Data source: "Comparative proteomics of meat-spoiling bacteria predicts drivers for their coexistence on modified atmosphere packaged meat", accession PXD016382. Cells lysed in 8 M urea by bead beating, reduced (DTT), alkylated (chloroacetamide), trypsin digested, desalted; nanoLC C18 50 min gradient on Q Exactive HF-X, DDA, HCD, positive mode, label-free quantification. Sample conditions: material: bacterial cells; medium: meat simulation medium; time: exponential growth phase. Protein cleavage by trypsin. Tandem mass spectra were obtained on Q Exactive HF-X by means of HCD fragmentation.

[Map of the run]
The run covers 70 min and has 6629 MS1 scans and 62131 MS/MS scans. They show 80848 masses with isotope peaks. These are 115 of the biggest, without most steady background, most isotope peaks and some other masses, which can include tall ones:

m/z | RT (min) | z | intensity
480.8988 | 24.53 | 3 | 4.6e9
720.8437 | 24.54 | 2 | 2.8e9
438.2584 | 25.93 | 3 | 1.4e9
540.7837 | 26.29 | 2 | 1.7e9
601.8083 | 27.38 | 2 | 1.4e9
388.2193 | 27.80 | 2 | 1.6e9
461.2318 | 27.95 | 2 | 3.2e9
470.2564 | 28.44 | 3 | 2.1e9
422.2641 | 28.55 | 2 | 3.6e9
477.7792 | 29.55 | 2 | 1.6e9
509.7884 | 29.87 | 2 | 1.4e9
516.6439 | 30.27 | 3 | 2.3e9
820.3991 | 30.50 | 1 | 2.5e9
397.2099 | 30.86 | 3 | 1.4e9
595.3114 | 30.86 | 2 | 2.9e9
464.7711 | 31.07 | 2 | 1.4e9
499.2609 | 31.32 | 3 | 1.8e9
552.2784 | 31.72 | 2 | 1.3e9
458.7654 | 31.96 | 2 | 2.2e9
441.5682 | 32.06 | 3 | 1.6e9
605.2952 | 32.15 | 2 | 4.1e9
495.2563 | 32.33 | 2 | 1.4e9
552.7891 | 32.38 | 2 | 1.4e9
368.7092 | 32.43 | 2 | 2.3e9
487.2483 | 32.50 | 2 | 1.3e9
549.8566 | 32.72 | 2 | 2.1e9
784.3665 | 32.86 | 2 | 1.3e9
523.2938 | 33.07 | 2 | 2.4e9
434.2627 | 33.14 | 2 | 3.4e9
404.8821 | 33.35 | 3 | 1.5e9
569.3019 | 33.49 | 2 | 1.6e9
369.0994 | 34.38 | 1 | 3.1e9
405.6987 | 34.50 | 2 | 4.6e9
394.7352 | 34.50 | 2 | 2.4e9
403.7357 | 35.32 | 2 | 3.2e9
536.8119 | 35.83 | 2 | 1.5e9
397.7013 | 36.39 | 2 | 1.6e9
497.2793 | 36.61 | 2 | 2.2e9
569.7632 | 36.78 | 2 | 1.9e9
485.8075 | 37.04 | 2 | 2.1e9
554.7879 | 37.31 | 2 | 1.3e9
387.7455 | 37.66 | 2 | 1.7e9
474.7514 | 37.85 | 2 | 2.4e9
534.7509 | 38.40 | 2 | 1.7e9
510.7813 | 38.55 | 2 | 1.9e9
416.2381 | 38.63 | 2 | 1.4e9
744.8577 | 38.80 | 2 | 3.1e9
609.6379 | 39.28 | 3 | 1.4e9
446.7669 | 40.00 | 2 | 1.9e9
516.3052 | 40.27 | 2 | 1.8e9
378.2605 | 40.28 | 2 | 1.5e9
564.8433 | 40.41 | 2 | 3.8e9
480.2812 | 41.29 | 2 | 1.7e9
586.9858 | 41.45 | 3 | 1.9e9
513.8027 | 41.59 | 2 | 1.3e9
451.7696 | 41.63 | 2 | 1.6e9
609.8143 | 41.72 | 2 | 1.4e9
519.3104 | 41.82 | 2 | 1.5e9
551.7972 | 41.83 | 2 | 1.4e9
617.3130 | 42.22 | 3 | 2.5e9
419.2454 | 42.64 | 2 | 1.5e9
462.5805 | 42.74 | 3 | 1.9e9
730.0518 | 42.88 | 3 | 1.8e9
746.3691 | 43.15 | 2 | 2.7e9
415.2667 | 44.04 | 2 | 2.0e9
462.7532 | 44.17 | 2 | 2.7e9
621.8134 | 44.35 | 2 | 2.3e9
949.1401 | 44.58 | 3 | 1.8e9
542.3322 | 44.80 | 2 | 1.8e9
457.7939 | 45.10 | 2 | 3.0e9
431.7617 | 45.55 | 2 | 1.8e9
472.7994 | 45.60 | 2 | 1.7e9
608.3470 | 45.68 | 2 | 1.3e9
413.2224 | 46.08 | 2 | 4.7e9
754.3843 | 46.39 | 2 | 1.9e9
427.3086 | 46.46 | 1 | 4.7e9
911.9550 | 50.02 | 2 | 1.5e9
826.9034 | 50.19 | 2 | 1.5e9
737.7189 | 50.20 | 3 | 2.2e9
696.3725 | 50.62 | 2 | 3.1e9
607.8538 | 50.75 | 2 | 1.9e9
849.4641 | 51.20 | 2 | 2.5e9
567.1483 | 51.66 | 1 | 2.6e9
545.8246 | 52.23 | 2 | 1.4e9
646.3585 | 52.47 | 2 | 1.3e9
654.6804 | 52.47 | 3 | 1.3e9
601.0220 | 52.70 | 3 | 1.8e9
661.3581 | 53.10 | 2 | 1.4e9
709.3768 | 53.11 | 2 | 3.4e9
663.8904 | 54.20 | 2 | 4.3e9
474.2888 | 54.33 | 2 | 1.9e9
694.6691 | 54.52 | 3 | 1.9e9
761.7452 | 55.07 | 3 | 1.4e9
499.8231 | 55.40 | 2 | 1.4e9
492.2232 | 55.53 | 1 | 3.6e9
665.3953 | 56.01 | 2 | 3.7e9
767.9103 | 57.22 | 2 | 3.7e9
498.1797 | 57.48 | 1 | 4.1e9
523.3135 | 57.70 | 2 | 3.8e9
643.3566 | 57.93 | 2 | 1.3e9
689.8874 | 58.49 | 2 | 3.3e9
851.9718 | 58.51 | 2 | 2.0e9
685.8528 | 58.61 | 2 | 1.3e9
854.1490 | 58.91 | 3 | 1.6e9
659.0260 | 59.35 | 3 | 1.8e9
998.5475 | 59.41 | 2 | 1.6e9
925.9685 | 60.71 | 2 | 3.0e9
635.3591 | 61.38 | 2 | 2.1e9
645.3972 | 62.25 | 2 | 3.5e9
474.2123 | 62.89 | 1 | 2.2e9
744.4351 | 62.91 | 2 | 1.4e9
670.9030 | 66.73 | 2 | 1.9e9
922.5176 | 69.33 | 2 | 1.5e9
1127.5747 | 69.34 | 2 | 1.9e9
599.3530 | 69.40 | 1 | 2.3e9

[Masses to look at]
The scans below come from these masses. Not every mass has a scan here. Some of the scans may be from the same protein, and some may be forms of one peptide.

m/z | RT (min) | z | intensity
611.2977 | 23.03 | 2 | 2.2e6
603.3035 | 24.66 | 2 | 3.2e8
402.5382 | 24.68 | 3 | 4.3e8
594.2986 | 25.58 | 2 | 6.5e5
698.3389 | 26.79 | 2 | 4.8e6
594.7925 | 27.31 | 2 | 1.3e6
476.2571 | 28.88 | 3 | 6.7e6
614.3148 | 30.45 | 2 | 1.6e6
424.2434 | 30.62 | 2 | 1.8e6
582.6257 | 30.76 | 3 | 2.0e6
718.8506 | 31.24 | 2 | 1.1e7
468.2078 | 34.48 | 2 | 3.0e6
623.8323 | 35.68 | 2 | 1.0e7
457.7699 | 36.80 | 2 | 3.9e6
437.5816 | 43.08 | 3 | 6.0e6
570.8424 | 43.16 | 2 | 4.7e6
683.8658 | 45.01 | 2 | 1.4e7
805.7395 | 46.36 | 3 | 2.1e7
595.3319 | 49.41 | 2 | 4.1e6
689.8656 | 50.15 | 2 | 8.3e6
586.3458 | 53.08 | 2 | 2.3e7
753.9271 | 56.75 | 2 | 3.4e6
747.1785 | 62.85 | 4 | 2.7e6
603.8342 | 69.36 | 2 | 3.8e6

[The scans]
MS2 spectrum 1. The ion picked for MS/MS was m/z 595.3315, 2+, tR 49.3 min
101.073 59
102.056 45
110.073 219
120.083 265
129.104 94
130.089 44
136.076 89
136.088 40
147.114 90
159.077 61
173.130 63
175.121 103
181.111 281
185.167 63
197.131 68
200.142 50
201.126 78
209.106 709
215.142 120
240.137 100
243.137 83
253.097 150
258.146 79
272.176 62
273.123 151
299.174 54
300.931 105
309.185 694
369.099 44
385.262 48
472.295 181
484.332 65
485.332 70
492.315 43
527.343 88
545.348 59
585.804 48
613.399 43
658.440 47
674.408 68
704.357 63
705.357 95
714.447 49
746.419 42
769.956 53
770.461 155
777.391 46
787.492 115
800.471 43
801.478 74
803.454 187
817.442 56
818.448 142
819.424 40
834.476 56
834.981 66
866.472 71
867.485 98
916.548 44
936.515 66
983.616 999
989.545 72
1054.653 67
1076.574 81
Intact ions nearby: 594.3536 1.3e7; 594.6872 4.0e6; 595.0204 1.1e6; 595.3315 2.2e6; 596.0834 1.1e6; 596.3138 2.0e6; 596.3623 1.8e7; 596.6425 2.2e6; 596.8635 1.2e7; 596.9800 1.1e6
First choice: TGNLGWNLSVK at M+1 85%
Protein: WxL domain-containing protein (RAK27_09965, A0AAW9JZR6)
Assigned peaks:
- 129.104: y1-H2O
- 130.089: y1-NH3
- 147.114: y1
- 159.077: b2
- 273.123: b3
- 746.419: y6
- 803.454: y7
- 916.548: y8

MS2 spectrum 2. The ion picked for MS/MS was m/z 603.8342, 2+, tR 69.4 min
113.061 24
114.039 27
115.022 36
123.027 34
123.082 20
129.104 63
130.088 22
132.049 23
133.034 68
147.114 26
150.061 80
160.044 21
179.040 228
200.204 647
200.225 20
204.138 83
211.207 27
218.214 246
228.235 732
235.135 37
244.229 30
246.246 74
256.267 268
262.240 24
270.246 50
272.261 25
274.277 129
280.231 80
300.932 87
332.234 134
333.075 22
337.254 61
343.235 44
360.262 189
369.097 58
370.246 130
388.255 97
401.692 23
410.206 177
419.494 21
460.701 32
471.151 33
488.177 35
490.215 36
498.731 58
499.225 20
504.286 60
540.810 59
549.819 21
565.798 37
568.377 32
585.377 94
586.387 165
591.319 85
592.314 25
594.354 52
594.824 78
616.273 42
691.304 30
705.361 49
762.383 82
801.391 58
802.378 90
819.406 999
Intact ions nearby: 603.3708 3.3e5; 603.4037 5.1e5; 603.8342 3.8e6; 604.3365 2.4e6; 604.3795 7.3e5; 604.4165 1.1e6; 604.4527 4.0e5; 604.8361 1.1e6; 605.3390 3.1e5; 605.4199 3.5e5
First choice: no peptide assigned

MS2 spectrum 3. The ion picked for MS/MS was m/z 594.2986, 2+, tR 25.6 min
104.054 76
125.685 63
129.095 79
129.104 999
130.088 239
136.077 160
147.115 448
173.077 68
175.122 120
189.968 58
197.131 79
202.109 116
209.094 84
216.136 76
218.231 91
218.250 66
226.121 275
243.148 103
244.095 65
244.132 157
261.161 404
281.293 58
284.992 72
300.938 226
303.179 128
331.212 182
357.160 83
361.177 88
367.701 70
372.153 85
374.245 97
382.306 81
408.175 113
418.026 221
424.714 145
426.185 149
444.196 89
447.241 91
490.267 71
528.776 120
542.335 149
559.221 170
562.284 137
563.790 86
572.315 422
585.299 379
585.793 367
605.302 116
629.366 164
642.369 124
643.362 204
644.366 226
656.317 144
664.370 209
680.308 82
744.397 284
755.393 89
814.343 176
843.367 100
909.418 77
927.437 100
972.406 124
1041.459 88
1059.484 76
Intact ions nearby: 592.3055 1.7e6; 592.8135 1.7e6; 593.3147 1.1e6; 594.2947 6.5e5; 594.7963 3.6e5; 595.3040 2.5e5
First choice: MD[Dehydrated]KSDSPALNK 65% or MDKS[Dehydrated]DSPALNK 20%
Same sequence; the site is what is uncertain.
Protein: Small ribosomal subunit protein uS12 (rpsL, A0AAW9K7T0)
Assigned peaks for the first candidate:
- 104.054: Imm-M
- 129.104: y1-H2O
- 130.088: y1-NH3
- 147.115: y1
- 243.148: y2-H2O
- 244.132: y2-NH3
- 261.161: y2
- 357.160: b3
- 372.153: b7++
- 374.245: y3
- 426.185: b4-H2O
- 444.196: b4
- 528.776: y10++
- 542.335: y5
- 559.221: b5
- 585.299: prec-H2O++
- 585.793: prec-NH3++
- 629.366: y6
- 744.397: y7
- 814.343: b8
- 909.418: b9-H2O
- 927.437: b9
- 1041.459: b10

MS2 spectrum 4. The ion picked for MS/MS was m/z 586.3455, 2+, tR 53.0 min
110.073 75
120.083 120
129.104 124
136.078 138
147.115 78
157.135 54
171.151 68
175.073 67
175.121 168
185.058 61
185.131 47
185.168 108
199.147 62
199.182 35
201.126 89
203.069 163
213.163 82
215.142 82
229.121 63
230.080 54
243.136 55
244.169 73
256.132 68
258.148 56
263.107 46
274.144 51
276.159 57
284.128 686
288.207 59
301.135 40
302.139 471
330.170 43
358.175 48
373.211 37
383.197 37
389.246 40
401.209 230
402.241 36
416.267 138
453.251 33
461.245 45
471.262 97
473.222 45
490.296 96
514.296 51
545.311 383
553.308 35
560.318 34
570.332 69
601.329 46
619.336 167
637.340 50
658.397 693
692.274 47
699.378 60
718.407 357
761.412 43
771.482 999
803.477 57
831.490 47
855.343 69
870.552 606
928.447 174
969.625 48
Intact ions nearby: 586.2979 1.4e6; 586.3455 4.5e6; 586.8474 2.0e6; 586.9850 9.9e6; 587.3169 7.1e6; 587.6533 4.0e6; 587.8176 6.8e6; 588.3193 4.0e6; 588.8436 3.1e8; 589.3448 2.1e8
First choice: DSVVLLEQIR 99%
Protein: mRNA interferase (RAK27_03070, A0AAW9K1G9)
Assigned peaks:
- 171.151: VV-CO internal
- 175.073: a2
- 175.121: y1
- 185.058: b2-H2O
- 185.168: VL-CO internal
- 199.147: VV internal
- 203.069: b2
- 213.163: VL internal
- 215.142: LE-CO internal
- 243.136: LE internal
- 274.144: a3
- 284.128: b3-H2O
- 288.207: y2
- 302.139: b3
- 373.211: a4
- 383.197: b4-H2O
- 401.209: b4
- 416.267: y3
- 514.296: b5
- 545.311: y4
- 658.397: y5
- 771.482: y6
- 870.552: y7
- 969.625: y8
Further peaks fit a co-eluting peptide: DNKIVENDIVETLEK, 3+, precursor 586.98. Ions: y1 147.115, b2 230.080, y2 276.159, b3 358.175, y3 389.246, b4 471.262, y4 490.296, b5 570.332, y5 619.336, b6 699.378, y6 718.407, y7 831.490, b8 928.447

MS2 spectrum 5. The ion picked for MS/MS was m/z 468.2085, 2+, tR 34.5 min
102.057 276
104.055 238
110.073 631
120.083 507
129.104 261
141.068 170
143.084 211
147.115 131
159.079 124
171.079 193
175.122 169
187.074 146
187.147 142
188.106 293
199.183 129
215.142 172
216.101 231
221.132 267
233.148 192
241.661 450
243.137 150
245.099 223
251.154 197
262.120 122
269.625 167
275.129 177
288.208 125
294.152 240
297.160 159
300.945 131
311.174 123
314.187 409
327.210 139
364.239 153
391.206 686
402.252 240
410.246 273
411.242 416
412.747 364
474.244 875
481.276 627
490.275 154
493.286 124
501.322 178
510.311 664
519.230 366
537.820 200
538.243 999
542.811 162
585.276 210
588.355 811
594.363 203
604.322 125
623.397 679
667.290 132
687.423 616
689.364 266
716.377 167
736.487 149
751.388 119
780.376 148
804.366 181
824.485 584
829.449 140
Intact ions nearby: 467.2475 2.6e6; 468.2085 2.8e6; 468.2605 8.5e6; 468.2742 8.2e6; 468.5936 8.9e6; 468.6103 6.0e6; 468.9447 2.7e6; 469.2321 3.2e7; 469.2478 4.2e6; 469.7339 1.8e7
First choice: MGLDPC[Carbamidomethyl]DK 90%
Protein: ATP-binding cassette domain-containing protein (RAK27_04960, A0AAW9K423)
Assigned peaks:
- 104.055: Imm-M
- 147.115: y1
- 519.230: y4
- 804.366: y7

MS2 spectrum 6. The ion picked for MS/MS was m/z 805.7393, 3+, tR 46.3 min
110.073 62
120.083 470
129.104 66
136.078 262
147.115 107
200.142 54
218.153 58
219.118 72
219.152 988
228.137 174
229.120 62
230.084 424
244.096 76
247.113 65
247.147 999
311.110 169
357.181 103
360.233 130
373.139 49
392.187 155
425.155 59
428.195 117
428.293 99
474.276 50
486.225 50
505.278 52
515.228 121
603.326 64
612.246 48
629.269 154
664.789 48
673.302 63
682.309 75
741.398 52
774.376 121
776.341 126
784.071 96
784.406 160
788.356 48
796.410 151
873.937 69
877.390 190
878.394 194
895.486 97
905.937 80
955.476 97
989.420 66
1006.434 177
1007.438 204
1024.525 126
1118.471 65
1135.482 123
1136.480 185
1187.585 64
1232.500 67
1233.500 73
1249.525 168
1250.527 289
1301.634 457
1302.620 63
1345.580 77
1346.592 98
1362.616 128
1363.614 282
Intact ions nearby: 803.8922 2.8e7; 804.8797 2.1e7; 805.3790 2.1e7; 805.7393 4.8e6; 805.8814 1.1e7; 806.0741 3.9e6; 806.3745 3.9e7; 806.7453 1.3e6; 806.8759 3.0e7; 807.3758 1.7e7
First choice: unassigned

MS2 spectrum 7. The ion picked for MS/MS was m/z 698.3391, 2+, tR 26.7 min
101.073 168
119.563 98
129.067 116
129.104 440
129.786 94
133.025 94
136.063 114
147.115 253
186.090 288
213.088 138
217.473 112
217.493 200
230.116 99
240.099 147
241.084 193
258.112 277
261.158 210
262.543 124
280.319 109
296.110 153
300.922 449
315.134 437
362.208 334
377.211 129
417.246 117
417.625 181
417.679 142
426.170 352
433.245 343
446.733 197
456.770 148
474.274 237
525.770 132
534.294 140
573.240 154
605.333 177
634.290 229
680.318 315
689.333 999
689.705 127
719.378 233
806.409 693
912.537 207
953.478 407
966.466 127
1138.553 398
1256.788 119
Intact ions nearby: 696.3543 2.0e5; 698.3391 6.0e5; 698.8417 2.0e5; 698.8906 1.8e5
First choice: QEGQFSNATATNK 99%
Protein: WxL domain-containing protein (RAK27_09965, A0AAW9JZR6)
Assigned peaks:
- 101.073: a1
- 129.104: y1-H2O
- 147.115: y1
- 186.090: GQ internal
- 230.116: a2
- 240.099: b2-H2O
- 241.084: b2-NH3
- 258.112: b2
- 261.158: y2
- 315.134: b3
- 362.208: y3
- 426.170: b4-NH3
- 433.245: y4
- 534.294: y5
- 573.240: b5-NH3
- 605.333: y6
- 689.333: prec-H2O++
- 719.378: y7
- 806.409: y8
- 953.478: y9
- 1138.553: y11

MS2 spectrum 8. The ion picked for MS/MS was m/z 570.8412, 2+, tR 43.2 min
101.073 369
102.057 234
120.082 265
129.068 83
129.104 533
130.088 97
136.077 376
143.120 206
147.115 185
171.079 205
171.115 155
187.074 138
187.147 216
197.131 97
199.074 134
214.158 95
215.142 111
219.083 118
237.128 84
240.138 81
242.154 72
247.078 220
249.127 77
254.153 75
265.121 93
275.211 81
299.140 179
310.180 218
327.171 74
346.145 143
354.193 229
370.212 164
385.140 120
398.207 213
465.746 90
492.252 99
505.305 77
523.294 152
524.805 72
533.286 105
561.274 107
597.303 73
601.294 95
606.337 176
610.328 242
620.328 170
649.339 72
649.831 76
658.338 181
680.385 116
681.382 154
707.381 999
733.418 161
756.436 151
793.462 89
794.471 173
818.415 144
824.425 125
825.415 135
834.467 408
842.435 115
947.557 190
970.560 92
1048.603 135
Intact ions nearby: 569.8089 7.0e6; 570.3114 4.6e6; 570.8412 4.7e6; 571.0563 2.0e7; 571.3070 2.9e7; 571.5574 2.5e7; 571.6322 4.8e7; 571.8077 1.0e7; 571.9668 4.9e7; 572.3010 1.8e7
First choice: no reliable match

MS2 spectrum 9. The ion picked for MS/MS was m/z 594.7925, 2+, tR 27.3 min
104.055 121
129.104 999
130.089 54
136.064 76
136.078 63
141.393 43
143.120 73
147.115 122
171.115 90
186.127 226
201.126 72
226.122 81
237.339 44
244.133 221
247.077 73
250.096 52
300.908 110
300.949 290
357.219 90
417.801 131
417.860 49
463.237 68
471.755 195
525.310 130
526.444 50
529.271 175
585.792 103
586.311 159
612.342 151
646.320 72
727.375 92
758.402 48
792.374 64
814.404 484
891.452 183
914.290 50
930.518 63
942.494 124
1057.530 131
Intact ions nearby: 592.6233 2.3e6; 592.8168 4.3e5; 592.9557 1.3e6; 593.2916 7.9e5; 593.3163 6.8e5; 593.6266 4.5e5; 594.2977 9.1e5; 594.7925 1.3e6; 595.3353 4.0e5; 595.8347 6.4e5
First choice: MDKSDSPALN[Ammonia-loss]K 75%
Protein: Small ribosomal subunit protein uS12 (rpsL, A0AAW9K7T0), if the peptide is right
Assigned peaks:
- 104.055: Imm-M
- 129.104: y1-H2O
- 130.089: y1-NH3
- 147.115: y1
- 226.122: y2-H2O
- 244.133: y2
- 247.077: b2
- 357.219: y3
- 463.237: y9-NH3++
- 471.755: y9++
- 525.310: y5
- 529.271: y10++
- 585.792: prec-H2O++
- 612.342: y6
- 727.375: y7
- 814.404: y8
- 942.494: y9
- 1057.530: y10

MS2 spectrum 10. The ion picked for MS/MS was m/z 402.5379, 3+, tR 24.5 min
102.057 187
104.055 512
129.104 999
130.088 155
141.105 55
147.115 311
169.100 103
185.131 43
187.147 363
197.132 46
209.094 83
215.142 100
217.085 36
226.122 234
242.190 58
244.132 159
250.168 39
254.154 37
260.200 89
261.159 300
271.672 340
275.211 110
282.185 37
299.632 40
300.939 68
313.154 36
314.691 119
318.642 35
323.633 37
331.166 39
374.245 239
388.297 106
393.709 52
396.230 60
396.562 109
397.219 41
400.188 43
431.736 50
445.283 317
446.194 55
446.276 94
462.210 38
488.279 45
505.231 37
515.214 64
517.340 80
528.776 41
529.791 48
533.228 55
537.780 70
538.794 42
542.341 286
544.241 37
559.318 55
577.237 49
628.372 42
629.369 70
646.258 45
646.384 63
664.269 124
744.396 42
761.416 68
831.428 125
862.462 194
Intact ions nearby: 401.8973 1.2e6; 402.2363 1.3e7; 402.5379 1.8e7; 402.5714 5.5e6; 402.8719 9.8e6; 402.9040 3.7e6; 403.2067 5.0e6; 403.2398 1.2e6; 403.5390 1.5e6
First choice: MDKSDSPALNK 99%
Protein: Small ribosomal subunit protein uS12 (rpsL, A0AAW9K7T0)
Assigned peaks:
- 104.055: Imm-M
- 129.104: y1-H2O
- 130.088: y1-NH3
- 147.115: y1
- 244.132: y2-NH3
- 261.159: y2
- 271.672: y5++
- 282.185: PAL internal
- 313.154: DKS-H2O internal
- 323.633: b6-H2O++
- 331.166: DKS internal
- 374.245: y3
- 396.230: PALN internal
- 445.283: y4
- 446.194: DKSD internal
- 462.210: b4
- 528.776: y10-H2O++
- 537.780: y10++
- 542.341: y5
- 577.237: b5
- 629.369: y6
- 646.258: b6-H2O
- 664.269: b6
- 744.396: y7
- 831.428: y8
Further peaks fit a co-eluting peptide: KTITDEEIKK, 3+, precursor 402.24. Ions: y2 275.211, y3 388.297, y4 517.340, b5 559.318, y5 646.384, y6 761.416, y7 862.462

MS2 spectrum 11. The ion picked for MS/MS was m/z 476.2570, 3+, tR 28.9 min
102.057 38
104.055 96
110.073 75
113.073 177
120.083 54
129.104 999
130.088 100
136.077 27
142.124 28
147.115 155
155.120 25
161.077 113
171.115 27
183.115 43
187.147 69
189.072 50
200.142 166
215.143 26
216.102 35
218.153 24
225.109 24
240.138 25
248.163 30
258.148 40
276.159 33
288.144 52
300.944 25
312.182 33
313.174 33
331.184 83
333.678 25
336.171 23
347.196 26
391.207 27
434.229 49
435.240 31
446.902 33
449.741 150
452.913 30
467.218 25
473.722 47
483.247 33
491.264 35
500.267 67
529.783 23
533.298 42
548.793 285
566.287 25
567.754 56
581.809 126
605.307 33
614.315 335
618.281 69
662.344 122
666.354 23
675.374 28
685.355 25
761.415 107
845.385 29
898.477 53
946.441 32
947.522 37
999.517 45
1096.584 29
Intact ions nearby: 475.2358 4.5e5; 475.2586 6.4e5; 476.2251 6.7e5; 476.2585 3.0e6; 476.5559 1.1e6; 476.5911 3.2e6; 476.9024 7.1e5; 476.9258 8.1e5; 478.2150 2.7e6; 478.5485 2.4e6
First choice: AKMPTHVEVSAEK 99%
Protein: mRNA interferase (RAK27_03070, A0AAW9K1G9)
Assigned peaks:
- 102.057: Imm-E
- 104.055: Imm-M
- 110.073: Imm-H
- 129.104: y1-H2O
- 130.088: y1-NH3
- 147.115: y1
- 183.115: b2-NH3
- 200.142: b2
- 258.148: y2-H2O
- 276.159: y2
- 313.174: b3-H2O
- 331.184: b3
- 333.678: b6++
- 336.171: PTH internal
- 347.196: y3
- 434.229: y4
- 435.240: PTHV internal
- 449.741: y8++
- 491.264: y9-H2O++
- 500.267: y9++
- 533.298: y5
- 548.793: y10++
- 605.307: y11-H2O++
- 614.315: y11++
- 662.344: y6
- 666.354: b6
- 761.415: y7
- 898.477: y8
- 999.517: y9
- 1096.584: y10

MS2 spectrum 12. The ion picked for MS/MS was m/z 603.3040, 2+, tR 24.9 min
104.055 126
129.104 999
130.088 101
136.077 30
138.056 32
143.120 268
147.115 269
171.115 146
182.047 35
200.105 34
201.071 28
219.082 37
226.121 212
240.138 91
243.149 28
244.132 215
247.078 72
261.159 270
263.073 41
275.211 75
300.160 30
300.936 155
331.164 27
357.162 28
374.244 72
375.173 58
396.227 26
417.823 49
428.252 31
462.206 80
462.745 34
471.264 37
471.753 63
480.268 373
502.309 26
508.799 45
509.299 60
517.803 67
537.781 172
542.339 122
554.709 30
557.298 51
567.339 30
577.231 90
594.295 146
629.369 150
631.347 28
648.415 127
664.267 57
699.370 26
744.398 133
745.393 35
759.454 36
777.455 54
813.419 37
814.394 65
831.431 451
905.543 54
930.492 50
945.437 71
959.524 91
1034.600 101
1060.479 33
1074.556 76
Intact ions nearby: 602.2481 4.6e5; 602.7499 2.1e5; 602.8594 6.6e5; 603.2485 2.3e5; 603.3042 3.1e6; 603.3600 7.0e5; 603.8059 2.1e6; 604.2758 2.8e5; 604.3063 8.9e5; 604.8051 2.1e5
The same neutral mass as scan 10, in a different charge state and at about the same time. Recurring here: that scan's y1, y2, y3, y5, y6, y7, y8 and y10++.
First choice: MDKSDSPALNK 99%
Protein: Small ribosomal subunit protein uS12 (rpsL, A0AAW9K7T0)
Assigned peaks:
- 104.055: Imm-M
- 129.104: y1-H2O
- 130.088: y1-NH3
- 147.115: y1
- 219.082: a2
- 243.149: y2-H2O
- 244.132: y2-NH3
- 247.078: b2
- 261.159: y2
- 331.164: DKS internal
- 357.162: b3-H2O
- 374.244: y3
- 375.173: b3
- 396.227: PALN internal
- 428.252: y4-NH3
- 462.206: b4
- 471.264: y9-H2O++
- 471.753: y9-NH3++
- 480.268: y9++
- 537.781: y10++
- 542.339: y5
- 577.231: b5
- 594.295: prec-H2O++
- 629.369: y6
- 664.267: b6
- 744.398: y7
- 813.419: y8-H2O
- 831.431: y8
- 945.437: b9
- 959.524: y9
- 1074.556: y10
Further peaks fit a co-eluting peptide: AVEKEPYLKK, 2+, precursor 602.86. Ions: b2 171.115, y2 275.211, b3 300.160, b5 557.298, y5 648.415, y6 777.455, y8 1034.600

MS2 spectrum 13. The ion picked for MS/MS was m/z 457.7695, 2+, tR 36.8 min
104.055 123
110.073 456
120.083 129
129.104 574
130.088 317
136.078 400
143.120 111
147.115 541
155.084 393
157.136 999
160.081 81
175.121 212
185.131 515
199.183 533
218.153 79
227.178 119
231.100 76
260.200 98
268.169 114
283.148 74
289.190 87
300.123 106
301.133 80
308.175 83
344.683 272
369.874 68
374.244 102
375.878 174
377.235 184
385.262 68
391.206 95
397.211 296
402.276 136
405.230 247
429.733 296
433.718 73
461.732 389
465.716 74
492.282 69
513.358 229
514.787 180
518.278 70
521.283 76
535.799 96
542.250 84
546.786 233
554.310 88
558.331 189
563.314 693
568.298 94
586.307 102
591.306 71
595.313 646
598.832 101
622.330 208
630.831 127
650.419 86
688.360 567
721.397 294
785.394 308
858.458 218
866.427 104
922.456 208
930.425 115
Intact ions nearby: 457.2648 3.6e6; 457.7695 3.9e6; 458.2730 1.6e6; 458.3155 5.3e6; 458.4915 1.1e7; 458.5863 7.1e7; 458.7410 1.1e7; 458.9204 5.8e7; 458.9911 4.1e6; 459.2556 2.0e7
First choice: IIPSDIEK 90%
Protein: ATP-binding cassette domain-containing protein (RAK27_04960, A0AAW9K423)
Assigned peaks:
- 129.104: y1-H2O
- 130.088: y1-NH3
- 147.115: y1
- 199.183: a2
- 227.178: b2
- 344.683: y6++
- 591.306: y5
- 688.360: y6
Further peaks fit a co-eluting peptide: IAPGIHYTM[Oxidation]GGIK, 3+, precursor 458.59. Ions: b2 185.131, y2 260.200, y4 374.244, y5 521.283, y6 622.330, y7 785.394, y8 922.456

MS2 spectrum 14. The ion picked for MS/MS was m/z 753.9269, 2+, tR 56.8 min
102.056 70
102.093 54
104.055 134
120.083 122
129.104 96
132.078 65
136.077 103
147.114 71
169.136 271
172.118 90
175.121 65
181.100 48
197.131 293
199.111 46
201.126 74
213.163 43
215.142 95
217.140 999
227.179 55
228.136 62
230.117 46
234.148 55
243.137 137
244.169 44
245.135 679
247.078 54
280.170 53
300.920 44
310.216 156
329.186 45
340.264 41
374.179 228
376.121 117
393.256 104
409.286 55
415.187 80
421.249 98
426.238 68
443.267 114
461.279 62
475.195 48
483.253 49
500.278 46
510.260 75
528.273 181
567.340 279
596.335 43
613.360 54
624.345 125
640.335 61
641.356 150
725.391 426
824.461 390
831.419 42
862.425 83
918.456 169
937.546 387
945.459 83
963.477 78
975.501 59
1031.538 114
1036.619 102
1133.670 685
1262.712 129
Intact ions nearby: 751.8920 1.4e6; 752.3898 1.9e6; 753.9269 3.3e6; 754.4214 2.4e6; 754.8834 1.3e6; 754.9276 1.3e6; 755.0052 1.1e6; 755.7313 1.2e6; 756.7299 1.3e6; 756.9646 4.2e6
First choice: MLEPVLVTYNLSK 99%
Protein: ATP-binding cassette domain-containing protein (RAK27_04960, A0AAW9K423)
Assigned peaks:
- 102.056: Imm-E
- 104.055: Imm-M
- 129.104: y1-H2O
- 136.077: Imm-Y
- 147.114: y1
- 169.136: PV-CO internal
- 197.131: PV internal
- 201.126: VT internal
- 213.163: VL internal
- 215.142: LE-CO internal
- 217.140: a2
- 228.136: NL internal
- 234.148: y2
- 243.137: LE internal
- 245.135: b2
- 310.216: PVL internal
- 374.179: b3
- 409.286: PVLV internal
- 443.267: y4-H2O
- 461.279: y4
- 567.340: y10++
- 624.345: y5
- 725.391: y6
- 824.461: y7
- 937.546: y8
- 1036.619: y9
- 1133.670: y10
- 1262.712: y11

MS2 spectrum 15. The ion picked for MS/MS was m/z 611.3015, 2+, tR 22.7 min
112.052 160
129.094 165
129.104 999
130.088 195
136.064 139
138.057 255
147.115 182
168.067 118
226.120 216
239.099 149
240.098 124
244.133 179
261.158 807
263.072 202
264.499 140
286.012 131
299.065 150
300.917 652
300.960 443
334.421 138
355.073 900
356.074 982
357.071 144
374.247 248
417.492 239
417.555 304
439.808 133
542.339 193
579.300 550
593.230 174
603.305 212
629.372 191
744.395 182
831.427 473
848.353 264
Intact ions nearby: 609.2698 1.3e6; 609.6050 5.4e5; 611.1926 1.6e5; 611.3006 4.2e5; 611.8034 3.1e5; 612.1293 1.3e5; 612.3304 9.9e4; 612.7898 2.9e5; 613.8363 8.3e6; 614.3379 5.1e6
Compared with scan 12, the neutral mass is about 16.00 Da heavier. The peaks in common include that scan's y1, y2, y3, y5, y6, y7 and y8. Moved by the same mass: that scan's b2 to 263.072, b5 to 593.230.
First choice: M[Oxidation]DKSDSPALNK 99%
Protein: Small ribosomal subunit protein uS12 (rpsL, A0AAW9K7T0)
Assigned peaks:
- 129.104: y1-H2O
- 130.088: y1-NH3
- 147.115: y1
- 244.133: y2-NH3
- 261.158: y2
- 263.072: b2
- 374.247: y3
- 542.339: y5
- 579.300: prec-CH4SO++
- 593.230: b5
- 629.372: y6
- 744.395: y7
- 831.427: y8
- 848.353: b8

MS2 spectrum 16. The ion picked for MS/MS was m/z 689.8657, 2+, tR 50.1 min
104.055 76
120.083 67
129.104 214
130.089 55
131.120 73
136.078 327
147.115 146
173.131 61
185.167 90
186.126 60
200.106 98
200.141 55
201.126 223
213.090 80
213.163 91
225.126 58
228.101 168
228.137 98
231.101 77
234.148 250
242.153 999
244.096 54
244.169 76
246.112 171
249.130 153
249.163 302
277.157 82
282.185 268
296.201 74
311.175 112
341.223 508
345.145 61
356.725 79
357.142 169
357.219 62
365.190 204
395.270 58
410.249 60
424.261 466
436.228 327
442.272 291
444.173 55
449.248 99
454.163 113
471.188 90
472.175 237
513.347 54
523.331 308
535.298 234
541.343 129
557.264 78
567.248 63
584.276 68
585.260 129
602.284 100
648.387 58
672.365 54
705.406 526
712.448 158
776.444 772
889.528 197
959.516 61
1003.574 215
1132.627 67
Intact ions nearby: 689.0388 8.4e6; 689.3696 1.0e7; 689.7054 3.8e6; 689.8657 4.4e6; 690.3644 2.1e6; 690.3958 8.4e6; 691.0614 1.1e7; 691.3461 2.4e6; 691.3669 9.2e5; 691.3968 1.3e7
First choice: not identified

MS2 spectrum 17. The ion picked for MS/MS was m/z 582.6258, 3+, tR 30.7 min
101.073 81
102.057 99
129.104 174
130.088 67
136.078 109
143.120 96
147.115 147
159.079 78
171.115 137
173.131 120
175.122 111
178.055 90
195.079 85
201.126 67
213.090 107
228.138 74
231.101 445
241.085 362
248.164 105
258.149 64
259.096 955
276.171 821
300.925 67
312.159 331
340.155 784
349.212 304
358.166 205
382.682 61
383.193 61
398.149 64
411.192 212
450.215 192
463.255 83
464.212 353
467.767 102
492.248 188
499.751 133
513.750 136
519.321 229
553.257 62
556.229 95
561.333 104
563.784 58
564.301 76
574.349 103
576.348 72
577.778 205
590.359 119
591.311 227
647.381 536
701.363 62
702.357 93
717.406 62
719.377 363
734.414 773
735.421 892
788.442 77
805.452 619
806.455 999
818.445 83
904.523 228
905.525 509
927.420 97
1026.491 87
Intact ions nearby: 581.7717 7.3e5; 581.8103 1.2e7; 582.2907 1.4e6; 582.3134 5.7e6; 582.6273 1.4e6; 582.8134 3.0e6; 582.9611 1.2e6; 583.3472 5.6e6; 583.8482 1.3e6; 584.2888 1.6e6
First choice: DGSHRPNYVQVTDTR at M+1 99%
Protein: WxL domain-containing protein (RAK27_09965, A0AAW9JZR6)
Assigned peaks:
- 101.073: Imm-Q
- 136.078: Imm-Y
- 175.122: y1
- 276.171: y2
- 382.682: b7++
- 464.212: b8++
- 492.248: y4
- 513.750: b9++
- 553.257: b5
- 577.778: b10++
- 591.311: y5
- 701.363: y6-H2O
- 702.357: y6-NH3
- 719.377: y6
- 818.445: y7
- 927.420: b8
- 1026.491: b9

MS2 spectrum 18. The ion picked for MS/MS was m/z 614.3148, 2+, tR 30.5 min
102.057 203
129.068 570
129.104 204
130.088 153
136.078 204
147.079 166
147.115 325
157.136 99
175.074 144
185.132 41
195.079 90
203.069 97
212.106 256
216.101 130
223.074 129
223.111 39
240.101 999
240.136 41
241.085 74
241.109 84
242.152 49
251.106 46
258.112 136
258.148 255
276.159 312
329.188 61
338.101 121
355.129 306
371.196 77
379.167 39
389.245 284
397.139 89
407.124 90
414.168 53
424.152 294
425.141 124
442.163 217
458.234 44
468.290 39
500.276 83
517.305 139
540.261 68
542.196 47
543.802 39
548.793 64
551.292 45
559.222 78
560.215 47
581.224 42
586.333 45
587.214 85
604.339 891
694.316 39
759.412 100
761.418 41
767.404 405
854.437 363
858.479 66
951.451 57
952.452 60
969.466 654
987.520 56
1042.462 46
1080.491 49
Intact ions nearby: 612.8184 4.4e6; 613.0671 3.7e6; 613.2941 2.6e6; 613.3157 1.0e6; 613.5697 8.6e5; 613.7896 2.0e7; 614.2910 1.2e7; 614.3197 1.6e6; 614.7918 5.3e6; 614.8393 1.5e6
Against scan 11, the neutral mass is about 199.13 Da lighter. Recurring here: that scan's y1, y2, y7 and y10++.
First choice: MPTHVEVSAEK 80%
Protein: mRNA interferase (RAK27_03070, A0AAW9K1G9), if the peptide is right
Assigned peaks:
- 102.057: Imm-E
- 129.104: y1-H2O
- 130.088: y1-NH3
- 147.115: y1
- 258.148: y2-H2O
- 276.159: y2
- 329.188: y3-H2O
- 548.793: y10++
- 761.418: y7
Further peaks fit a co-eluting peptide: EQDSYSQIEK, 2+, precursor 613.79. Ions: b2 258.112, y3 389.245, y4 517.305, y5 604.339, y6 767.404, y7 854.437, y8 969.466

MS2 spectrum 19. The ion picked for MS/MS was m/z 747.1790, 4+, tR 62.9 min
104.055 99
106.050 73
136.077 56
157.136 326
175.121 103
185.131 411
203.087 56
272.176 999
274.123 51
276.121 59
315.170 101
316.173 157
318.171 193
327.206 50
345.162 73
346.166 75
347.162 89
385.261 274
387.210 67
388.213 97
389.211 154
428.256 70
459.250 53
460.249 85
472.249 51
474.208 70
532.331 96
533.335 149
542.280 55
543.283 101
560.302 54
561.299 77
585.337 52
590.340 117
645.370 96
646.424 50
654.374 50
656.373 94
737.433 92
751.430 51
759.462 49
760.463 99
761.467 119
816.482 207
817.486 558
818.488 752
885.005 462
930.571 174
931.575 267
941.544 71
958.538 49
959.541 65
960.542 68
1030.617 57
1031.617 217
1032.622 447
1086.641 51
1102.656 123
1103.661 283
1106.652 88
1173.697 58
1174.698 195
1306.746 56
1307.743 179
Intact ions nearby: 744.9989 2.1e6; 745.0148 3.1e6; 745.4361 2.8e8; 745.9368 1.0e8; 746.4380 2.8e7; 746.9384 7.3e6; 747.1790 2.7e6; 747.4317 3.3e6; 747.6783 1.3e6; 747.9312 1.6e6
First choice: LSNLLEVTAYIPGIGHNLQEHSVVLIR 60%
Protein: Small ribosomal subunit protein uS12 (rpsL, A0AAW9K7T0), if the peptide is right
Assigned peaks:
- 136.077: Imm-Y
- 175.121: y1
- 315.170: b3
- 428.256: b4
- 590.340: y16+++
- 751.430: y13++
- 885.005: y16++
- 941.544: b9

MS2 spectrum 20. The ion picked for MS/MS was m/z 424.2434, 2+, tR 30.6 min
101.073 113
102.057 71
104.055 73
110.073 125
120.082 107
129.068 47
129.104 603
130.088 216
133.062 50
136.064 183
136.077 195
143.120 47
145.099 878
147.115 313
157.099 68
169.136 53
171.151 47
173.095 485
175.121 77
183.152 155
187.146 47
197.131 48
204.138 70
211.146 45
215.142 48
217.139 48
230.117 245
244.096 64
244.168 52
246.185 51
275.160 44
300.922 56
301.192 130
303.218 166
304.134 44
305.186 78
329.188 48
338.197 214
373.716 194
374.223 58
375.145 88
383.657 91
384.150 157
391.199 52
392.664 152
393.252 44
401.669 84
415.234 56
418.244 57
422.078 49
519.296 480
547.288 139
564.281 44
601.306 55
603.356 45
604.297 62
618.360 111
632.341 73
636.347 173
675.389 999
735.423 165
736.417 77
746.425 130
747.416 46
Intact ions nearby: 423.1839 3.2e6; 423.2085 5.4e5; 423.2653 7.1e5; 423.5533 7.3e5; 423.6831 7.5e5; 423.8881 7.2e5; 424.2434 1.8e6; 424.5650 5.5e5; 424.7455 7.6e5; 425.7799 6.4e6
First choice: TAGVTDRK 99%
Protein: Small ribosomal subunit protein uS12 (rpsL, A0AAW9K7T0)
Assigned peaks:
- 101.073: AG-CO internal
- 129.068: AG internal
- 129.104: y1-H2O
- 130.088: y1-NH3
- 145.099: a2
- 147.115: y1
- 157.099: GV internal
- 173.095: b2
- 230.117: b3
- 301.192: a4
- 303.218: y2
- 329.188: b4
- 338.197: y6++
- 373.716: y7++
- 415.234: prec-H2O++
- 418.244: y3
- 519.296: y4
- 618.360: y5
- 675.389: y6
- 746.425: y7

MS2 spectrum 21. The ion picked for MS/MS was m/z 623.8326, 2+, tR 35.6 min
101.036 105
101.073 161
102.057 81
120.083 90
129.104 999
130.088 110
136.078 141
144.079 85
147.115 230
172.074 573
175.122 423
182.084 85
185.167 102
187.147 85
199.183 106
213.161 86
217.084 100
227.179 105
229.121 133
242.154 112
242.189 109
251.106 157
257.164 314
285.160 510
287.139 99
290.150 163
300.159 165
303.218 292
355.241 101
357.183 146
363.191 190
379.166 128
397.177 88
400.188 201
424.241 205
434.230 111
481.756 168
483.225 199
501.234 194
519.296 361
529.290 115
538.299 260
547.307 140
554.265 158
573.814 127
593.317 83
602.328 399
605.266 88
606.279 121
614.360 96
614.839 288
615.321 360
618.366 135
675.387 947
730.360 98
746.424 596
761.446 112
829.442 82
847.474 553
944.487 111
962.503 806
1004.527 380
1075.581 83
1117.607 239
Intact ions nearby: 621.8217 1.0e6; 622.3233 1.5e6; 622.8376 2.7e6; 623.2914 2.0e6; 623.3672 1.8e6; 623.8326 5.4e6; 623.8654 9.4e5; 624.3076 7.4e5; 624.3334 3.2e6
Relative to scan 20, this peptide measures about 399.18 Da heavier. Shared peaks include scan 20's y1, y2, y4, y5, y6 and y7.
First choice: [Carbamyl]-GALDTAGVTDRK 90%
Protein: Small ribosomal subunit protein uS12 (rpsL, A0AAW9K7T0)
Assigned peaks:
- 101.036: b1
- 129.104: y1-H2O
- 130.088: y1-NH3
- 144.079: a2
- 147.115: y1
- 172.074: b2
- 217.084: DT internal
- 229.121: LD internal
- 257.164: a3
- 285.160: b3
- 300.159: ALD internal
- 303.218: y2
- 400.188: b4
- 424.241: y8++
- 481.756: y9++
- 483.225: b5-H2O
- 501.234: b5
- 519.296: y4
- 529.290: y10-H2O++
- 538.299: y10++
- 554.265: b6-H2O
- 573.814: y11++
- 615.321: prec-NH3++
- 618.366: y5
- 675.387: y6
- 746.424: y7
- 847.474: y8
- 944.487: y9-H2O
- 962.503: y9
- 1075.581: y10

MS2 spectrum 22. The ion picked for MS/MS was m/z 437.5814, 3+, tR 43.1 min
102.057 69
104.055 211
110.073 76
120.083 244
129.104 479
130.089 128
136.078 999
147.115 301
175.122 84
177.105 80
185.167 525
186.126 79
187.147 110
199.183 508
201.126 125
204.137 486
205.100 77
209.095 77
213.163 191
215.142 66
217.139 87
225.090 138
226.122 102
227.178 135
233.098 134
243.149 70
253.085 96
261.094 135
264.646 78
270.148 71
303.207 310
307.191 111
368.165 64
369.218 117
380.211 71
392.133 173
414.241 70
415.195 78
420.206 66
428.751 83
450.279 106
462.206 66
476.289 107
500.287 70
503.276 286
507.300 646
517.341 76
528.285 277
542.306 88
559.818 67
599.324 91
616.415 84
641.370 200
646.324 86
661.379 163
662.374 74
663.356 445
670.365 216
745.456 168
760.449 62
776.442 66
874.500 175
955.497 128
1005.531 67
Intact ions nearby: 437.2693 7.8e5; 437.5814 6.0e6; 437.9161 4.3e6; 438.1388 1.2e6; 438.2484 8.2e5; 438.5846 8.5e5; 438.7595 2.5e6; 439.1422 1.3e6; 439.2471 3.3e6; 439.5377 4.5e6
First choice: INKGDIYGFVGK 99%
Protein: ATP-binding cassette domain-containing protein (RAK27_04960, A0AAW9K423)
Assigned peaks:
- 120.083: Imm-F
- 129.104: y1-H2O
- 130.089: y1-NH3
- 136.078: Imm-Y
- 147.115: y1
- 186.126: y2-H2O
- 204.137: y2
- 264.646: b5++
- 303.207: y3
- 368.165: YGF internal
- 414.241: KGDI internal
- 450.279: y4
- 500.287: a5
- 507.300: y5
- 528.285: b5
- 542.306: y10++
- 599.324: y11++
- 641.370: b6
- 670.365: y6
- 955.497: y9

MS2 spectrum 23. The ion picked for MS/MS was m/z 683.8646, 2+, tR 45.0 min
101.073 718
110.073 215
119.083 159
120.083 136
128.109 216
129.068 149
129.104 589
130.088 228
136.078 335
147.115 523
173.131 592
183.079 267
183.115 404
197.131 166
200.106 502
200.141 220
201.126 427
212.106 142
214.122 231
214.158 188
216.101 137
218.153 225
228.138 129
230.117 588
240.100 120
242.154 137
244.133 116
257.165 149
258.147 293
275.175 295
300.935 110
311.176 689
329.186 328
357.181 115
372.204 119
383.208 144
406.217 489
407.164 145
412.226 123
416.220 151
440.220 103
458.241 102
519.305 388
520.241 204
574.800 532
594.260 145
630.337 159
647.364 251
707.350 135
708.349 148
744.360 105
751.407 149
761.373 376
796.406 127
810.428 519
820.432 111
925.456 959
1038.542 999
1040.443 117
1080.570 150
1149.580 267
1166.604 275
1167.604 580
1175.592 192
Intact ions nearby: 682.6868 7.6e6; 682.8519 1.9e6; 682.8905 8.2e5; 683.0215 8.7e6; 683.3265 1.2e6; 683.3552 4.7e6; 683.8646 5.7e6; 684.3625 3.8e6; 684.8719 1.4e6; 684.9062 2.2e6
First choice: VTQLDYQLMQK 99%
Protein: mRNA interferase (RAK27_03070, A0AAW9K1G9)
Assigned peaks:
- 101.073: Imm-Q
- 129.104: y1-H2O
- 130.088: y1-NH3
- 136.078: Imm-Y
- 147.115: y1
- 173.131: a2
- 183.115: b2-H2O
- 201.126: b2
- 212.106: TQ-H2O internal
- 214.158: QL-CO internal
- 230.117: TQ internal
- 242.154: QL internal
- 257.165: y2-H2O
- 258.147: y2-NH3
- 275.175: y2
- 311.176: b3-H2O
- 329.186: b3
- 357.181: QLD internal
- 406.217: y3
- 407.164: DYQ internal
- 519.305: y4
- 574.800: y9-H2O++
- 630.337: y5-NH3
- 647.364: y5
- 810.428: y6
- 925.456: y7
- 1038.542: y8
- 1149.580: y9-NH3
- 1166.604: y9

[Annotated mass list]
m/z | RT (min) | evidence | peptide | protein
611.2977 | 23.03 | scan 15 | M[Oxidation]DKSDSPALNK | rpsL
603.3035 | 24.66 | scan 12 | MDKSDSPALNK | rpsL
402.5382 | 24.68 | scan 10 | MDKSDSPALNK | rpsL
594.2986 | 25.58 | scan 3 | MD[Dehydrated]KSDSPALNK (site uncertain) | rpsL
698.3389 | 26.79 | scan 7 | QEGQFSNATATNK | WxL domain-containing protein (A0AAW9JZR6)
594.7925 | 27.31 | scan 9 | MDKSDSPALN[Ammonia-loss]K (uncertain) | rpsL, if the peptide is right
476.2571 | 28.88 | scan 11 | AKMPTHVEVSAEK | mRNA interferase (A0AAW9K1G9)
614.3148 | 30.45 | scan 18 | MPTHVEVSAEK (uncertain) | mRNA interferase (A0AAW9K1G9), if the peptide is right
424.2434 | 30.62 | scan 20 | TAGVTDRK | rpsL
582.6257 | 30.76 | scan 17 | DGSHRPNYVQVTDTR at M+1 | WxL domain-containing protein (A0AAW9JZR6)
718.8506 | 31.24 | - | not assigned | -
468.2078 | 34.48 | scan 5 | MGLDPC[Carbamidomethyl]DK | ATP-binding cassette domain-containing protein (A0AAW9K423)
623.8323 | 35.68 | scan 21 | [Carbamyl]-GALDTAGVTDRK | rpsL
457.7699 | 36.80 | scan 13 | IIPSDIEK | ATP-binding cassette domain-containing protein (A0AAW9K423)
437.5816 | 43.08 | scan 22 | INKGDIYGFVGK | ATP-binding cassette domain-containing protein (A0AAW9K423)
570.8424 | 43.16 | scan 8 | not assigned | -
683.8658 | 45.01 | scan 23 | VTQLDYQLMQK | mRNA interferase (A0AAW9K1G9)
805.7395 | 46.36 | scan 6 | not assigned | -
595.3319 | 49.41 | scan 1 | TGNLGWNLSVK at M+1 | WxL domain-containing protein (A0AAW9JZR6)
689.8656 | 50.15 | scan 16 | not assigned | -
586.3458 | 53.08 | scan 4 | DSVVLLEQIR | mRNA interferase (A0AAW9K1G9)
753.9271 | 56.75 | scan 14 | MLEPVLVTYNLSK | ATP-binding cassette domain-containing protein (A0AAW9K423)
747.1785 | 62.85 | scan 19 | LSNLLEVTAYIPGIGHNLQEHSVVLIR (uncertain) | rpsL, if the peptide is right
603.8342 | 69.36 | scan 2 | not assigned | -

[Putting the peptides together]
- Scans 1, 7 and 17: 3 peptides of WxL domain-containing protein (RAK27_09965, A0AAW9JZR6). These scans cover residues 109-147 of its 259 residues.
- Scans 3, 10, 12, 15, 20 and 21: 3 peptides of Small ribosomal subunit protein uS12 (rpsL, A0AAW9K7T0). These scans cover residues 16-26 and 113-124 of its 137 residues. Scans 9 and 19 may belong here too.
- Scans 4, 11 and 23: 3 peptides of mRNA interferase (RAK27_03070, A0AAW9K1G9). These scans cover residues 53-65, 71-80 and 91-101 of its 116 residues. Scan 18 may belong here too.
- Scans 5, 13, 14 and 22: 4 peptides of ATP-binding cassette domain-containing protein (RAK27_04960, A0AAW9K423). These scans cover residues 1-13, 28-39, 121-128 and 231-238 of its 310 residues.